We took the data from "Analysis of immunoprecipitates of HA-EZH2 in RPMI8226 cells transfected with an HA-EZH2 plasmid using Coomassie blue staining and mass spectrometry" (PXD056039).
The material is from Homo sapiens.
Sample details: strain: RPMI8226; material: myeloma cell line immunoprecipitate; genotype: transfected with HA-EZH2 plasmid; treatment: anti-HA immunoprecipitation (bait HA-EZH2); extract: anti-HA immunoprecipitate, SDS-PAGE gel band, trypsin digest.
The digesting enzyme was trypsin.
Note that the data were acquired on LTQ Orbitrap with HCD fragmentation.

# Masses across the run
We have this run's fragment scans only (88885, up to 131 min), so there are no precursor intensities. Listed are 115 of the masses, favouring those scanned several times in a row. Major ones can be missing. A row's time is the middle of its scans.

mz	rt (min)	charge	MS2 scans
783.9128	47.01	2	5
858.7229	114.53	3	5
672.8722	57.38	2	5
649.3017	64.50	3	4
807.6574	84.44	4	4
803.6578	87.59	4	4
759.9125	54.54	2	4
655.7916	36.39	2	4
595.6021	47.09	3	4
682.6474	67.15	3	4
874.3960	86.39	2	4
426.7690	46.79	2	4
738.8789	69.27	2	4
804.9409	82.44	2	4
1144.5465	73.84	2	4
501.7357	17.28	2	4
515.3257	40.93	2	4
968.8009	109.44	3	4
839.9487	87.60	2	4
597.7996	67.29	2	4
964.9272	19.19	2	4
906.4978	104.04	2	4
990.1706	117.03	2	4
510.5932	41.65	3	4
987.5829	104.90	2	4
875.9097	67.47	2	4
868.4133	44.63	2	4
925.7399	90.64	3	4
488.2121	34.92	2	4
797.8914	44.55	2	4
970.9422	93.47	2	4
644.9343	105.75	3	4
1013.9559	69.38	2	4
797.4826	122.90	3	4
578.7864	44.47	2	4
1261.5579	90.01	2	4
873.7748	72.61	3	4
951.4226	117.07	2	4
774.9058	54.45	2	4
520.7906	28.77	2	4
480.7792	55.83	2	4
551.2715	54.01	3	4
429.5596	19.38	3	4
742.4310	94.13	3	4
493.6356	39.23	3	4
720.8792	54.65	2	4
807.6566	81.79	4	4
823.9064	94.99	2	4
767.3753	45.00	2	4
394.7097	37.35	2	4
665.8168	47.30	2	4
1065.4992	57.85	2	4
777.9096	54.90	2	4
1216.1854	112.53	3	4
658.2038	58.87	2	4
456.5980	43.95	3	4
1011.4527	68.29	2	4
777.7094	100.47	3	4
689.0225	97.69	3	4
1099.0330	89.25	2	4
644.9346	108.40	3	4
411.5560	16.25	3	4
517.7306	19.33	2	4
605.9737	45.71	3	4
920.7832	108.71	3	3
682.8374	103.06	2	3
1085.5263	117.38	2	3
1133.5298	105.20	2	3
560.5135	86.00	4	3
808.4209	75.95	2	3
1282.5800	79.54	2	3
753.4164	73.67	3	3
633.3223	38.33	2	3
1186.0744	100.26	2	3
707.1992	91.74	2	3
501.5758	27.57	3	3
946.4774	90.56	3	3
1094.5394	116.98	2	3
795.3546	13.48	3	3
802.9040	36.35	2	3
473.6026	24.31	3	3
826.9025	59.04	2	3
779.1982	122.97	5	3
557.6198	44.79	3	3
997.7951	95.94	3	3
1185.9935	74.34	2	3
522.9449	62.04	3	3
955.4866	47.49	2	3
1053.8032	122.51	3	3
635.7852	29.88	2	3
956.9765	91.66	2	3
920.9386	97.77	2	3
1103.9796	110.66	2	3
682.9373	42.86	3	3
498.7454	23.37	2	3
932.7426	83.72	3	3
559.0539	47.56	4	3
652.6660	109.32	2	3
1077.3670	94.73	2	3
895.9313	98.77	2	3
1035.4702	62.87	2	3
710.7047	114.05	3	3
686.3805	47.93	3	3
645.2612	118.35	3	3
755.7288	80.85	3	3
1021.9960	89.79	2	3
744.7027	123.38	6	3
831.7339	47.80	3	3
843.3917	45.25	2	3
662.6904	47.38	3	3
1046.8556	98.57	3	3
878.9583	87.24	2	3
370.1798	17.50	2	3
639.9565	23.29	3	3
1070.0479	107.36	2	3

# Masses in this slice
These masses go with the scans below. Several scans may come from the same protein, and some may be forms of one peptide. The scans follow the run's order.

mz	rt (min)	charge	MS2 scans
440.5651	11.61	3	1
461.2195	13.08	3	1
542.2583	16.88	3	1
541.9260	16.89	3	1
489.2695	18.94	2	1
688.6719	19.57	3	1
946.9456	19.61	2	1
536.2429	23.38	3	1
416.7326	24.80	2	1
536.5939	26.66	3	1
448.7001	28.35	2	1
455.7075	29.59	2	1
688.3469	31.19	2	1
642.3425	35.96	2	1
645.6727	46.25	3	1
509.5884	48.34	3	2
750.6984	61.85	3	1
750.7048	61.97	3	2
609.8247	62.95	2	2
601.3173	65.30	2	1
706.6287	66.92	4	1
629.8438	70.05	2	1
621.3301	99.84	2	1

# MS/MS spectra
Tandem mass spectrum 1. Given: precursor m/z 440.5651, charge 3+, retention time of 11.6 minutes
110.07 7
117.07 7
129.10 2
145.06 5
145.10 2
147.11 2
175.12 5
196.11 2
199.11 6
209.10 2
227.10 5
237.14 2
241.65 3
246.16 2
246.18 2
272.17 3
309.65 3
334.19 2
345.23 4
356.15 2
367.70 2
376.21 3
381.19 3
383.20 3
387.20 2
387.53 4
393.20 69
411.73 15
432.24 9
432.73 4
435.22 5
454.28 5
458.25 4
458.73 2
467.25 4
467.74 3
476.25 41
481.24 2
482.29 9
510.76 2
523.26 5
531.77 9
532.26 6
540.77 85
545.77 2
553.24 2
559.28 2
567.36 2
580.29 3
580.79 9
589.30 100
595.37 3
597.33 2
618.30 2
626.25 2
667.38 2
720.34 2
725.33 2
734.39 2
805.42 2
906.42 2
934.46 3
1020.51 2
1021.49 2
Candidate: TAHDSNVLHVAR
Conf.: 0.90
Assignments: y_4 = 482.29, imm H = 110.07, y_1 = 175.12, y_3 = 345.23, y_4++ = 241.65, y_10+++ = 383.20, y_5 = 595.37, b_6 = 626.25, b_7 = 725.33, a_2 = 145.10, y_2 = 246.16

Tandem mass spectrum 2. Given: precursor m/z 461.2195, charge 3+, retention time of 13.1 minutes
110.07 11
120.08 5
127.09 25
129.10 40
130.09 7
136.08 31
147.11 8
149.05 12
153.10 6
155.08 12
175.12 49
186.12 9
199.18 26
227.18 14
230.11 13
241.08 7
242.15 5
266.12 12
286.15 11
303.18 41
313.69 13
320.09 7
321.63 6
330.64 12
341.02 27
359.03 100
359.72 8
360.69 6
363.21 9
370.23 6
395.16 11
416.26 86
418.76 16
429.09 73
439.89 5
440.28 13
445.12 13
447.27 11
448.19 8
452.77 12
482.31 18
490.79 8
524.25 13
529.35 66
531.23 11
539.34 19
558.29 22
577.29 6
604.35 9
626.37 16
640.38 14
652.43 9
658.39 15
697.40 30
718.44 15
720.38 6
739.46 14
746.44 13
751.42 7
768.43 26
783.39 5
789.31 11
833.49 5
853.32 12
Candidate: GKM(ox)DM(ox)EEIIQR
Conf.: 0.99
Assignments: y_3 = 416.26, y_4 = 529.35, y_1 = 175.12, y_2 = 303.18, y_5 = 658.39, y_5-H2O = 640.38, b_7 = 853.32, b_5-CH4SO = 531.23, y_2-NH3 = 286.15, b_7-CH4SO = 789.31, b_2 = 186.12, b_4 = 448.19, parent-CH4SO+++ = 439.89

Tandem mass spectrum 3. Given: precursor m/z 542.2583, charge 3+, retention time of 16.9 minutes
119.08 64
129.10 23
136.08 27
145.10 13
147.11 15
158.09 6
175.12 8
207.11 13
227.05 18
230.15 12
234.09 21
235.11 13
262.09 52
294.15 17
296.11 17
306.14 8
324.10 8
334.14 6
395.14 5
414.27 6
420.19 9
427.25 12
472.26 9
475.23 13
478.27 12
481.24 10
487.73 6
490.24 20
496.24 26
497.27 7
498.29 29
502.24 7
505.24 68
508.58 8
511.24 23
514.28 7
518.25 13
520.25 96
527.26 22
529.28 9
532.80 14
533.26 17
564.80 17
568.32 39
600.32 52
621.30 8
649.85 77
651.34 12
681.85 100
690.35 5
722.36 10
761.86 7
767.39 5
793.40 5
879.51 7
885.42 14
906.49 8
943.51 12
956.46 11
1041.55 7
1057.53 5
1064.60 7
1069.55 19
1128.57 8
Candidate: TC(cam)YAANPRPDALM(ox)K selected as M+1
Conf.: 0.99
Assignments: y_12++ = 681.85, y_12-CH4SO++ = 649.85, b_2 = 262.09, y_11++ = 600.32, y_11-CH4SO++ = 568.32, imm Y = 136.08, y_1-H2O = 129.10, a_2 = 234.09, y_10++ = 564.80, y_2 = 294.15, y_1 = 147.11, y_10-CH4SO++ = 532.80, y_2-CH4SO = 230.15, y_4 = 478.27, y_8 = 943.51, y_9++ = 529.28, y_8++ = 472.26, internal YAAN = 420.19, internal YAA = 306.14, y_13++ = 761.86, y_8-CH4SO = 879.51, y_4-CH4SO = 414.27, y_6 = 690.35, internal C(cam)YA = 395.14

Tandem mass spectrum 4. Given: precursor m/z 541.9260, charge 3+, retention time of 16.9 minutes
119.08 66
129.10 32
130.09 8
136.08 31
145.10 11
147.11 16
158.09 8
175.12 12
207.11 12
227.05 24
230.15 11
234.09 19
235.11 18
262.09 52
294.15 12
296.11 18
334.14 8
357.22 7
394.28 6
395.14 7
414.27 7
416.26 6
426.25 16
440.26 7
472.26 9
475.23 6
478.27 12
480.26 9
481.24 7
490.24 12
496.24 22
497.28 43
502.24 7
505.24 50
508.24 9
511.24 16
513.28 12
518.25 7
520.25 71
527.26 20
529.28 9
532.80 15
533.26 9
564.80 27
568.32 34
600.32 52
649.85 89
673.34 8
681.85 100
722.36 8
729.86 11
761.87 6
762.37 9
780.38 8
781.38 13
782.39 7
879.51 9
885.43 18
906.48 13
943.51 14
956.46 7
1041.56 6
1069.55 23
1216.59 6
Candidate: TC(cam)YAANPRPDALM(ox)K
Conf.: 0.99
Assignments: y_12++ = 681.85, y_12-CH4SO++ = 649.85, y_11++ = 600.32, b_2 = 262.09, y_9-CH4SO++ = 497.28, y_11-CH4SO++ = 568.32, y_1-H2O = 129.10, imm Y = 136.08, y_10++ = 564.80, a_2 = 234.09, y_1 = 147.11, y_10-CH4SO++ = 532.80, y_8 = 943.51, y_4 = 478.27, y_2 = 294.15, y_2-CH4SO = 230.15, y_13-CH4SO++ = 729.86, y_8++ = 472.26, y_8-CH4SO = 879.51, y_13++ isotope = 762.37, y_9++ = 529.28, y_12-NH3++ = 673.34, y_1-NH3 = 130.09, internal C(cam)YA = 395.14, y_4-CH4SO = 414.27, y_8-CH4SO++ = 440.26, y_13++ = 761.87

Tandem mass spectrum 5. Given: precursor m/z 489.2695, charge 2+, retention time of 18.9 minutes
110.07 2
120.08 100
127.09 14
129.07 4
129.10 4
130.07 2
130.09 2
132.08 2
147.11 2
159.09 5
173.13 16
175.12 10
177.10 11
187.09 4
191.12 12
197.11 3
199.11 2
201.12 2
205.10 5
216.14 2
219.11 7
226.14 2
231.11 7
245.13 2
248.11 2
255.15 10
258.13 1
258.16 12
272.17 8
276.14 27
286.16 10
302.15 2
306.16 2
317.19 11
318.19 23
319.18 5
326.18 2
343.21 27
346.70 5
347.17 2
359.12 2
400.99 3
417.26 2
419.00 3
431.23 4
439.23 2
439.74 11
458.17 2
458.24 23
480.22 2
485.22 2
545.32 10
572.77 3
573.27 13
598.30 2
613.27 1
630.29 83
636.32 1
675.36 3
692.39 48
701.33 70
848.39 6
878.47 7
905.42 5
Candidate: VWFQNKR
Conf.: 0.98
Assignments: imm F = 120.08, y_5 = 692.39, a_2 = 258.16, y_6++ = 439.74, b_2 = 286.16, y_4 = 545.32, y_1 = 175.12, y_6 = 878.47, imm W = 159.09, y_5++ = 346.70, y_6-NH3++ = 431.23, y_5-NH3 = 675.36, y_3 = 417.26

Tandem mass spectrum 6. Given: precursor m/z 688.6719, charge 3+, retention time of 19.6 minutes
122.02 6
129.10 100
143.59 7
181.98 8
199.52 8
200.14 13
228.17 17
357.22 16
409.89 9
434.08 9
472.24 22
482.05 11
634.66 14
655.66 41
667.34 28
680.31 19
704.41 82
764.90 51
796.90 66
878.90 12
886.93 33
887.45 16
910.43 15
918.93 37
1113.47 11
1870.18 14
Candidate: VKEDPDQGESM(ox)KPLTFAR
Conf.: 0.60
Assignments: y_6 = 704.41, y_14++ = 796.90, y_14-CH4SO++ = 764.90, y_17+++ = 655.66, y_16++ = 918.93, y_16-CH4SO++ = 886.93, parent-CH4SO+++ = 667.34, b_4 = 472.24, b_2 = 228.17, b_3 = 357.22

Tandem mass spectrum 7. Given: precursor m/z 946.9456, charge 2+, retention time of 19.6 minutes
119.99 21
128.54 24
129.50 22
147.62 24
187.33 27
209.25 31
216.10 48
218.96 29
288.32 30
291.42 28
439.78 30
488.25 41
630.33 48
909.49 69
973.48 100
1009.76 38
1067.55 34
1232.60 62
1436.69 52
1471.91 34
Candidate: TNIQGM(ox)TGTPM(ox)VAASPER
Conf.: 0.90
Assignments: y_9 = 973.48, y_9-CH4SO = 909.49, y_12 = 1232.60, y_14 = 1436.69, y_6 = 630.33, b_2 = 216.10, y_4 = 488.25, y_11-CH4SO = 1067.55

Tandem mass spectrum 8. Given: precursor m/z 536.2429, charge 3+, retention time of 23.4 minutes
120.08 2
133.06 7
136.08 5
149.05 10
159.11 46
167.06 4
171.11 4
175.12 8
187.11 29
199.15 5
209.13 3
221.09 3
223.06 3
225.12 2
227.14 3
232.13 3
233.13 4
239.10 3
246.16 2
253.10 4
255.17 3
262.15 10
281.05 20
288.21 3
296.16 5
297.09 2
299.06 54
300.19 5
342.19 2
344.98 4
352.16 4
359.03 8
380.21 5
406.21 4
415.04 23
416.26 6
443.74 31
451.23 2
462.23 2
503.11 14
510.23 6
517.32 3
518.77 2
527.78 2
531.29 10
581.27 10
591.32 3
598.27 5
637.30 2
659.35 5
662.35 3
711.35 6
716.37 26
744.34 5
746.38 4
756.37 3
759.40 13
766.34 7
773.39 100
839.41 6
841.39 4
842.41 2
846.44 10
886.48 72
Candidate: DHVVEGEPYAGYDR
Conf.: 0.90
Assignments: y_5 = 581.27, y_1 = 175.12, b_7 = 766.34, y_4 = 510.23, y_6 = 744.34, imm Y = 136.08, y_7 = 841.39, b_2 = 253.10, b_3 = 352.16, b_4 = 451.23, b_6 = 637.30
Likely also present: SVLGGQDQLR/2 at m/z 536.79, with b_2 = 187.11, y_2 = 288.21, b_3 = 300.19, y_3 = 416.26, y_4 = 531.29, y_5 = 659.35, y_6 = 716.37, y_7 = 773.39, y_8 = 886.48

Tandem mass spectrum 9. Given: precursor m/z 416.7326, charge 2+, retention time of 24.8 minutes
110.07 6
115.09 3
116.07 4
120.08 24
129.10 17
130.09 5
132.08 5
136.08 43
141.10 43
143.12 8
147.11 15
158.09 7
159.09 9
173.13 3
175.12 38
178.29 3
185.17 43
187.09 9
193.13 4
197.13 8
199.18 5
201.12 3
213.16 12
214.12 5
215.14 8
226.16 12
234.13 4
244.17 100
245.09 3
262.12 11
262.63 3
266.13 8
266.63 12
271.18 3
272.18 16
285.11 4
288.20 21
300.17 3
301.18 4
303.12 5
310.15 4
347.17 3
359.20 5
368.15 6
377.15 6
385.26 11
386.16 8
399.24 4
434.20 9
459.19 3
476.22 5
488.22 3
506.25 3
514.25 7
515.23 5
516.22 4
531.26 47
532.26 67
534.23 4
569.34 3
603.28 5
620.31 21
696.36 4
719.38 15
Candidate: IVNFDPK
Conf.: 0.99
Assignments: y_2 = 244.17, a_2 = 185.17, imm F = 120.08, y_5 = 620.31, y_1-H2O = 129.10, y_6 = 719.38, y_1 = 147.11, b_2 = 213.16, y_2-H2O = 226.16, internal NFD = 377.15, y_5-NH3 = 603.28, y_1-NH3 = 130.09, y_3 = 359.20, internal VNFD = 476.22

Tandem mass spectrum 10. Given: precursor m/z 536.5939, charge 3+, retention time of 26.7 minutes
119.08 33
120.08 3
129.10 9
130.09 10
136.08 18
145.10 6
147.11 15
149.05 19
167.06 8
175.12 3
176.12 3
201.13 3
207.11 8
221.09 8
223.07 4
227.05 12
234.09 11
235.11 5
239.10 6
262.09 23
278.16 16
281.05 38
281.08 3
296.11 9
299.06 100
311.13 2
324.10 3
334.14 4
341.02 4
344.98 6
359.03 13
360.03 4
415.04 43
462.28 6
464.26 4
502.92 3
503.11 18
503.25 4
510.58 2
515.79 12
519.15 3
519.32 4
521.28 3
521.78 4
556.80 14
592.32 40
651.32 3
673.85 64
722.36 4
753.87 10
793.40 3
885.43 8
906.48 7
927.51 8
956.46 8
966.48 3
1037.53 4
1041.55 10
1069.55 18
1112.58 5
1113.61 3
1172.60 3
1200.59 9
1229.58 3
Against scan 4, this peptide measures about 16.00 Da lighter. Recurring here: that scan's b_2 and y_1. Moved by the same mass, divided by the ion's charge: that scan's y_2 to 278.16, y_4 to 462.28, y_8 to 927.51, y_8++ to 464.26, y_9++ to 521.28.
Candidate: TC(cam)YAANPRPDALMK
Conf.: 0.99
Assignments: y_12++ = 673.85, y_11++ = 592.32, b_2 = 262.09, imm Y = 136.08, y_2 = 278.16, y_1 = 147.11, y_10++ = 556.80, a_2 = 234.09, y_9 = 1041.55, y_1-NH3 = 130.09, y_13++ = 753.87, y_1-H2O = 129.10, y_8 = 927.51, y_4 = 462.28, y_10 = 1112.58, y_9++ isotope = 521.78, y_13+++ isotope = 503.25, y_8++ = 464.26, y_9++ = 521.28, y_13+++ = 502.92

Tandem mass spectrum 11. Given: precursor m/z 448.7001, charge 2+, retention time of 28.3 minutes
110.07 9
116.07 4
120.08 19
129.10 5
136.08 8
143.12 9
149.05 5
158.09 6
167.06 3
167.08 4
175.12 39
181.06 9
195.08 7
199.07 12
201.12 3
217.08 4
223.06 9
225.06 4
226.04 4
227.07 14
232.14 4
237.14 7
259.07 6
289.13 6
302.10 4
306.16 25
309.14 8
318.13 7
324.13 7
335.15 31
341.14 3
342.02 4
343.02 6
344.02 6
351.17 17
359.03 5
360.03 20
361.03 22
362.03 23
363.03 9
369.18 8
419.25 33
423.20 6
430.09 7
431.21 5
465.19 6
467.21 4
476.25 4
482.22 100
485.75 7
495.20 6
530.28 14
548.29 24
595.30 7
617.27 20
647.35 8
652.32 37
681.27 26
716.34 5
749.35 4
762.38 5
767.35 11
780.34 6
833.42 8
Candidate: EDGLFC(cam)R
Conf.: 0.99
Assignments: y_3 = 482.22, y_1 = 175.12, y_5 = 652.32, y_2 = 335.15, imm F = 120.08, b_2-H2O = 227.07, y_6 = 767.35, y_2-NH3 = 318.13, y_4 = 595.30, y_1-NH3 = 158.09, y_3-NH3 = 465.19, a_2 = 217.08, y_6-H2O = 749.35, b_3 = 302.10

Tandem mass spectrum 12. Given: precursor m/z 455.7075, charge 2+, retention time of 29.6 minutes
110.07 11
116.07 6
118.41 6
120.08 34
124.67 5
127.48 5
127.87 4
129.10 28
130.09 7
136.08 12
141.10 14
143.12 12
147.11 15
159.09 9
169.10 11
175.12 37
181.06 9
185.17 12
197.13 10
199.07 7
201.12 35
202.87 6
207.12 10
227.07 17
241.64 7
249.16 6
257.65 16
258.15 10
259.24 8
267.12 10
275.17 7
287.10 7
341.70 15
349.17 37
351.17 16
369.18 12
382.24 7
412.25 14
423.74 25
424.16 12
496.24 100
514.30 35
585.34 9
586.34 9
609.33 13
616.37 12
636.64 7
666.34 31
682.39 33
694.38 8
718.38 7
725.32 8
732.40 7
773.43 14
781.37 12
Compared with scan 11, this peptide measures about 14.01 Da heavier. Shared peaks include that scan's y_1. Shifted by that mass: scan 11's y_2 to 349.17, y_3 to 496.24, y_4 to 609.33, y_5 to 666.34, y_6 to 781.37.
Candidate: EDGLFC(pam)R
Conf.: 0.90
Assignments: y_3 = 496.24, y_1 = 175.12, y_2 = 349.17, imm F = 120.08, y_5 = 666.34, b_2-H2O = 227.07, y_4 = 609.33, y_6 = 781.37

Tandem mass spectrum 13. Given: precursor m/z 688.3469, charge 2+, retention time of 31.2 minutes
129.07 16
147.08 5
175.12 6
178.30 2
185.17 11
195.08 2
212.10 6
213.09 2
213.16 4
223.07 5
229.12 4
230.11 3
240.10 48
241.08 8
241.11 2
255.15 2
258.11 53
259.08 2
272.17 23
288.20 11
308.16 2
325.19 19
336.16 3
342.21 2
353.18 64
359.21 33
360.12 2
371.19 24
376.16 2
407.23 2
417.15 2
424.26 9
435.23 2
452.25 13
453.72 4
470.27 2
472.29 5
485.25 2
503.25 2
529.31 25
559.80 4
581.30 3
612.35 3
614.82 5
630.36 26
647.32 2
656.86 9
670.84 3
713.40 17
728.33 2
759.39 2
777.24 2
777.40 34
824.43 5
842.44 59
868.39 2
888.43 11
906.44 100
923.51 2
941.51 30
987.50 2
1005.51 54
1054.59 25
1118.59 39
Candidate: EQLVEM(ox)TGLSPR
Conf.: 0.99
Assignments: y_8 = 906.44, b_3-H2O = 353.18, y_8-CH4SO = 842.44, y_9 = 1005.51, b_2 = 258.11, b_2-H2O = 240.10, y_10 = 1118.59, y_7 = 777.40, y_3 = 359.21, y_9-CH4SO = 941.51, y_6 = 630.36, y_5 = 529.31, y_10-CH4SO = 1054.59, b_3 = 371.19, y_2 = 272.17, y_7-CH4SO = 713.40, b_4-H2O = 452.25, y_8-H2O = 888.43, internal LV-CO = 185.17, b_2-NH3 = 241.08, y_1 = 175.12, y_4 = 472.29, y_11-H2O++ = 614.82, y_10++ = 559.80, internal LV = 213.16, internal VE = 229.12, y_8++ = 453.72, b_5-H2O = 581.30, y_6-H2O = 612.35, a_2 = 230.11, y_2-NH3 = 255.15, b_4 = 470.27, y_9-H2O = 987.50, y_7-H2O = 759.39, internal VEM(ox) = 376.16, b_6-H2O = 728.33

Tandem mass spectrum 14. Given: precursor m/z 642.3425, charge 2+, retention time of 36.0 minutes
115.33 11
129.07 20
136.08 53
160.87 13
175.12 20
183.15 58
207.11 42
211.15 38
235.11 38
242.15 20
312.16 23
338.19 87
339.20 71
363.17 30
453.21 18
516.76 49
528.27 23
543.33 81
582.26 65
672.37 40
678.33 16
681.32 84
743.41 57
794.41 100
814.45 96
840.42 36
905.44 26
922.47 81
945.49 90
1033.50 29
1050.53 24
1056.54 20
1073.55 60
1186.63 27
Candidate: PLQMAAEPISAR
Conf.: 0.99
Assignments: y_8 = 814.45, y_9 = 945.49, y_5 = 543.33, b_3 = 339.20, y_10 = 1073.55, a_2 = 183.15, y_7 = 743.41, y_6 = 672.37, b_2 = 211.15, y_11 = 1186.63, y_10-H2O++ = 528.27, internal LQ = 242.15, y_1 = 175.12

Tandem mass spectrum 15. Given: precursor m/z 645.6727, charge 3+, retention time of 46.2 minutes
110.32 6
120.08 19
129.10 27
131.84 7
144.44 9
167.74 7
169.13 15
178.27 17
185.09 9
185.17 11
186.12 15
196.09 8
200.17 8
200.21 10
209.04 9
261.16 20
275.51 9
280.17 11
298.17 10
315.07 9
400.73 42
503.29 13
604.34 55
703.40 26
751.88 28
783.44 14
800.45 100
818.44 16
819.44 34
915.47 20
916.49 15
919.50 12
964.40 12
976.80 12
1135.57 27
Candidate: GKLVESGFTTDPVTIENK
Conf.: 0.99
Assignments: y_7 = 800.45, y_5 = 604.34, y_7++ = 400.73, b_11 = 1135.57, y_1-H2O = 129.10, y_6 = 703.40, y_2 = 261.16, y_8 = 915.47, imm F = 120.08, b_8 = 818.44, b_2 = 186.12, y_7-NH3 = 783.44, y_4 = 503.29, b_9 = 919.50

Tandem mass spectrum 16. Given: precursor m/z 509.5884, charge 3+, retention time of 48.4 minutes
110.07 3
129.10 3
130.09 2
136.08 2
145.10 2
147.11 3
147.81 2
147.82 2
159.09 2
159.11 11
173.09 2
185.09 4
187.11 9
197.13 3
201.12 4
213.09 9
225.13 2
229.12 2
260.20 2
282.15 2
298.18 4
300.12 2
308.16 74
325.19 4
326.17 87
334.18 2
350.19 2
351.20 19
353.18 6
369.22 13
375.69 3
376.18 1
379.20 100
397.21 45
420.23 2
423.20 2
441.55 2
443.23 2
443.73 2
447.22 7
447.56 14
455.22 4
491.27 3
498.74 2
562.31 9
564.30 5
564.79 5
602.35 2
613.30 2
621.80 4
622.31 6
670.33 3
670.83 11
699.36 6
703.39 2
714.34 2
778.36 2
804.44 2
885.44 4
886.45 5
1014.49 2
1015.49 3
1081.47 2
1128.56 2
Candidate: VSPDLEWHAAC(cam)LK selected as M+1
Conf.: 0.90
Assignments: y_11+++ isotope = 447.56, y_11++ isotope = 670.83, a_2 = 159.11, b_2 = 187.11, y_5 = 562.31, y_11+++ = 447.22, y_10++ isotope = 622.31, y_6 = 699.36, y_9++ = 564.30, y_7 isotope = 886.45, y_10++ = 621.80, y_7 = 885.44, y_1 = 147.11, y_11++ = 670.33, imm H = 110.07, y_4 = 491.27, y_1-H2O = 129.10, y_2 = 260.20, y_8 = 1014.49, y_7++ isotope = 443.73, y_6++ = 350.19, y_3 = 420.23, y_7++ = 443.23, y_1-NH3 = 130.09, imm W = 159.09, y_8-H2O++ = 498.74

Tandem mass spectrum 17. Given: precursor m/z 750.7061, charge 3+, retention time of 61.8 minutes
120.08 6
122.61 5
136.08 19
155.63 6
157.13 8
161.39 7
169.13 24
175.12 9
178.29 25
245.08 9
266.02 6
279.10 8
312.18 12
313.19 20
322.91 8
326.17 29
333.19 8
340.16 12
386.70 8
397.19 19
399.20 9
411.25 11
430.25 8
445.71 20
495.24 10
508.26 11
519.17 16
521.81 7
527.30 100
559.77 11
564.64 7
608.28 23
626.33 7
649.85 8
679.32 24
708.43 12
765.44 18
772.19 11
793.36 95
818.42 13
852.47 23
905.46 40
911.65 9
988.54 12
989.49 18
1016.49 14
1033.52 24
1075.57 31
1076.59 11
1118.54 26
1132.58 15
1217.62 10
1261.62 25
Candidate: HDGGLQANPVEVQSYQPPWK
Conf.: 0.99
Assignments: y_4 = 527.30, b_8 = 793.36, y_7 = 905.46, internal PVE = 326.17, b_11 = 1118.54, y_10 = 1261.62, y_8 = 1033.52, b_7 = 679.32, b_6 = 608.28, internal LQA = 313.19, b_9++ = 445.71, b_8++ = 397.19, imm Y = 136.08, b_10 = 989.49, y_9 = 1132.58, y_8-NH3 = 1016.49, y_6 = 818.42, b_7++ = 340.16, b_11++ = 559.77, y_8-H2O++ = 508.26, b_10++ = 495.24, y_2 = 333.19, y_3 = 430.25

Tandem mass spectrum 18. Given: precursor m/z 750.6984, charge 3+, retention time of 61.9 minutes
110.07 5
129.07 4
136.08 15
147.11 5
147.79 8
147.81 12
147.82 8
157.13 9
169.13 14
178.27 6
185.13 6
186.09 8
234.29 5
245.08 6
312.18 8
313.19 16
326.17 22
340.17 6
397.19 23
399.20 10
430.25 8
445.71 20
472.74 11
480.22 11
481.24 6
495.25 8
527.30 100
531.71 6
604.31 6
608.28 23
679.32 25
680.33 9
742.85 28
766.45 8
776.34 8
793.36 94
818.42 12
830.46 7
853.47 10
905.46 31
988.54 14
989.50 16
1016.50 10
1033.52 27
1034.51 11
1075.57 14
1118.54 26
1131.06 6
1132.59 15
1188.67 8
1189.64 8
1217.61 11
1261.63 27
The same precursor as scan 17 and at about the same time. Shared peaks include that scan's b_11, y_3, y_4, y_6, y_7, y_8, y_9 and y_10.
Candidate: HDGGLQANPVEVQSYQPPWK
Conf.: 0.90
Assignments: y_4 = 527.30, b_8 = 793.36, y_7 = 905.46, y_10 = 1261.63, y_8 = 1033.52, b_11 = 1118.54, b_7 = 679.32, b_8++ = 397.19, b_6 = 608.28, internal PVE = 326.17, b_9++ = 445.71, b_10 = 989.50, internal LQA = 313.19, y_9 = 1132.59, imm Y = 136.08, y_6 = 818.42, b_12 = 1217.61, b_5 = 480.22, y_8-NH3 = 1016.50, y_3 = 430.25, b_8-NH3 = 776.34, b_10++ = 495.25, internal AN = 186.09, b_7++ = 340.17, y_1 = 147.11, imm H = 110.07

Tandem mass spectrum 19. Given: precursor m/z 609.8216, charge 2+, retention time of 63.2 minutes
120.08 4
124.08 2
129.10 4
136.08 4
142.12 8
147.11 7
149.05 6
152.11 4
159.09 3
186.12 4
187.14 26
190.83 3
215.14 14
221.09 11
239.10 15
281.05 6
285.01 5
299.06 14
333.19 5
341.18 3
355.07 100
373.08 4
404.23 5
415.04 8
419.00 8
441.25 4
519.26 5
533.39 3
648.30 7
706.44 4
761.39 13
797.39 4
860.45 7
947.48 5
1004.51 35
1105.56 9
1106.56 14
Candidate: LTGSVLEDAWK
Conf.: 0.99
Assignments: y_9 = 1004.51, a_2 = 187.14, b_2 = 215.14, y_6 = 761.39, y_10 = 1105.56, y_5 = 648.30, y_1 = 147.11, y_7 = 860.45, y_2 = 333.19, y_8 = 947.48, y_3 = 404.23, y_4 = 519.26, y_1-H2O = 129.10, b_4-H2O = 341.18, imm W = 159.09

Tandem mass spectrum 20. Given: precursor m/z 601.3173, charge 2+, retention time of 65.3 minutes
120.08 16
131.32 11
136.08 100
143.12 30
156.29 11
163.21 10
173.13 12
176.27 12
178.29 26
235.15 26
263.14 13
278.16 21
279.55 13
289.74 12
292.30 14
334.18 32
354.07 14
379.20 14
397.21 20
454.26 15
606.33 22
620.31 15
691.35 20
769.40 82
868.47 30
Candidate: GLYVYSLQMK
Conf.: 0.90
Assignments: imm Y = 136.08, y_6 = 769.40, b_3 = 334.18, a_2 = 143.12, y_7 = 868.47, internal YV-CO = 235.15, y_5 = 606.33, y_2 = 278.16, internal YV = 263.14

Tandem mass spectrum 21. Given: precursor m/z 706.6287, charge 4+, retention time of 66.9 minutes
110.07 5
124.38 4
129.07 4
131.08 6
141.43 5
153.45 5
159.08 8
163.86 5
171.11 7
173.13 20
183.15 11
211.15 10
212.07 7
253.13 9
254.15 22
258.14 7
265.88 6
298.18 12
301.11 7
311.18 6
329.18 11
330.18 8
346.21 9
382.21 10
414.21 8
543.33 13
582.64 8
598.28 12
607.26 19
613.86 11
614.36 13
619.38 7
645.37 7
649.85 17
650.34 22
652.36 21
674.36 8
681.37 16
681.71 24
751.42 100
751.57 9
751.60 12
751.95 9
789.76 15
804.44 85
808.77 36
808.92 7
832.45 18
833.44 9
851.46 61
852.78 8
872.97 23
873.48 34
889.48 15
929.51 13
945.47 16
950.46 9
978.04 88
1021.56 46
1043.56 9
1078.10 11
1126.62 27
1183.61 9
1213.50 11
Candidate: ASLGAGDPLSPLHPARPLQMAAEPISAR
Conf.: 0.98
Assignments: y_21+++ = 751.42, y_18++ = 978.04, y_15++ = 804.44, y_25+++ = 851.46, y_19++ = 1021.56, y_23+++ = 808.77, y_16++ isotope = 873.48, y_21++ = 1126.62, y_19+++ isotope = 681.71, y_16++ = 872.97, b_3-H2O = 254.15, y_18+++ = 652.36, y_24+++ = 832.45, y_19+++ = 681.37, y_22+++ = 789.76, y_5 = 543.33, y_17++ = 929.51, internal PLS = 298.18, b_4 = 329.18, internal PL-CO = 183.15, y_20++ = 1078.10, internal PL = 211.15, b_5-H2O = 382.21, b_2 = 159.08, internal LG = 171.11, internal GAGD = 301.11, internal SLG = 258.14, a_2 = 131.08, imm H = 110.07, internal GA = 129.07

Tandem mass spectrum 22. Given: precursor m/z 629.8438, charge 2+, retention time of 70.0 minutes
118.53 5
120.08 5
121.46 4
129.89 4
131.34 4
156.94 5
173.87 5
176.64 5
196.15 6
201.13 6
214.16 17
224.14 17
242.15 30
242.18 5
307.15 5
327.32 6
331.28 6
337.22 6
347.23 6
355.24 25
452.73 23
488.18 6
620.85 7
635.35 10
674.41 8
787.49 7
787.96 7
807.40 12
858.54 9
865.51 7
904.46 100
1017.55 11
Candidate: QLIPGDEFALR
Conf.: 0.90
Assignments: y_8 = 904.46, b_2 = 242.15, b_3 = 355.24, y_8++ = 452.73, b_2-H2O = 224.14, a_2 = 214.16, y_7 = 807.40, y_9 = 1017.55, y_5 = 635.35, b_3-H2O = 337.22, imm F = 120.08

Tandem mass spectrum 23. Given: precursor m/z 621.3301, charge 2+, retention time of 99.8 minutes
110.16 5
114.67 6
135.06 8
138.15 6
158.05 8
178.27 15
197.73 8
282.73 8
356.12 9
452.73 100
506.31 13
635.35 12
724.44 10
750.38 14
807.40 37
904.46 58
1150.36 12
Against scan 22, this peptide measures about 17.03 Da lighter. Shared peaks include scan 22's y_5, y_7, y_8 and y_8++.
Candidate: (pyro)-QLIPGDEFALR
Conf.: 0.99
Assignments: y_8++ = 452.73, y_8 = 904.46, y_7 = 807.40, y_6 = 750.38, y_4 = 506.31, y_5 = 635.35

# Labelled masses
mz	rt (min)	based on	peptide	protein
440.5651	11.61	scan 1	TAHDSNVLHVAR	WDR41
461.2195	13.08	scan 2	GKM(ox)DM(ox)EEIIQR	PAIP1
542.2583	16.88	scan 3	TC(cam)YAANPRPDALM(ox)K selected as M+1	ISL1 (or a close relative)
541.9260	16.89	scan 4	TC(cam)YAANPRPDALM(ox)K	ISL1 (or a close relative)
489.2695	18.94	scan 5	VWFQNKR	ISL1 (or a close relative)
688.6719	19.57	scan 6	VKEDPDQGESM(ox)KPLTFAR (uncertain)	GLT8D1, if the peptide is right
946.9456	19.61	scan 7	TNIQGM(ox)TGTPM(ox)VAASPER	ISL1
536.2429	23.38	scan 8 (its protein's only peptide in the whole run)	DHVVEGEPYAGYDR	FAM20B (rests on one peptide)
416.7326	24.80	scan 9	IVNFDPK	GLT8D1 (or a close relative)
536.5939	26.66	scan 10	TC(cam)YAANPRPDALMK	ISL1 (or a close relative)
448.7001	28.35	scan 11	EDGLFC(cam)R	ISL1
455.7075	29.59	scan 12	EDGLFC(pam)R	ISL1
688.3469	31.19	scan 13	EQLVEM(ox)TGLSPR	ISL1 (or a close relative)
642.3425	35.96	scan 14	PLQMAAEPISAR	ISL1
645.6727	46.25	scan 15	GKLVESGFTTDPVTIENK	-
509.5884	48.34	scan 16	VSPDLEWHAAC(cam)LK selected as M+1	ISL1 (or a close relative)
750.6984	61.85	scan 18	HDGGLQANPVEVQSYQPPWK	ISL1
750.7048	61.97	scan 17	HDGGLQANPVEVQSYQPPWK	ISL1
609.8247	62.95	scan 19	LTGSVLEDAWK	PAIP1
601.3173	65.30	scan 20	GLYVYSLQMK	WDR41
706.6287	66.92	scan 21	ASLGAGDPLSPLHPARPLQMAAEPISAR	ISL1
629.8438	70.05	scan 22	QLIPGDEFALR	ISL1
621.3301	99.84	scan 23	(pyro)-QLIPGDEFALR	ISL1

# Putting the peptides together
- Scans 1 and 20: 2 peptides of WD repeat-containing protein 41 (WDR41, Q9HAD4). These scans cover residues 303-312 and 320-331 of its 459 residues.
- Scans 2 and 19: 2 peptides of Polyadenylate-binding protein-interacting protein 1 (PAIP1, Q9H074). These scans cover residues 325-335 and 338-348 of its 479 residues.
- Scans 3, 4, 5, 7, 10, 11, 12, 13, 14, 16, 17, 18, 21, 22 and 23: 10 peptides of Insulin gene enhancer protein ISL-1 (ISL1, P61371). These scans cover residues 32-44, 113-130, 139-166, 198-223, 227-233 and 255-292 of its 349 residues. 4 of the peptides could also come from a close relative.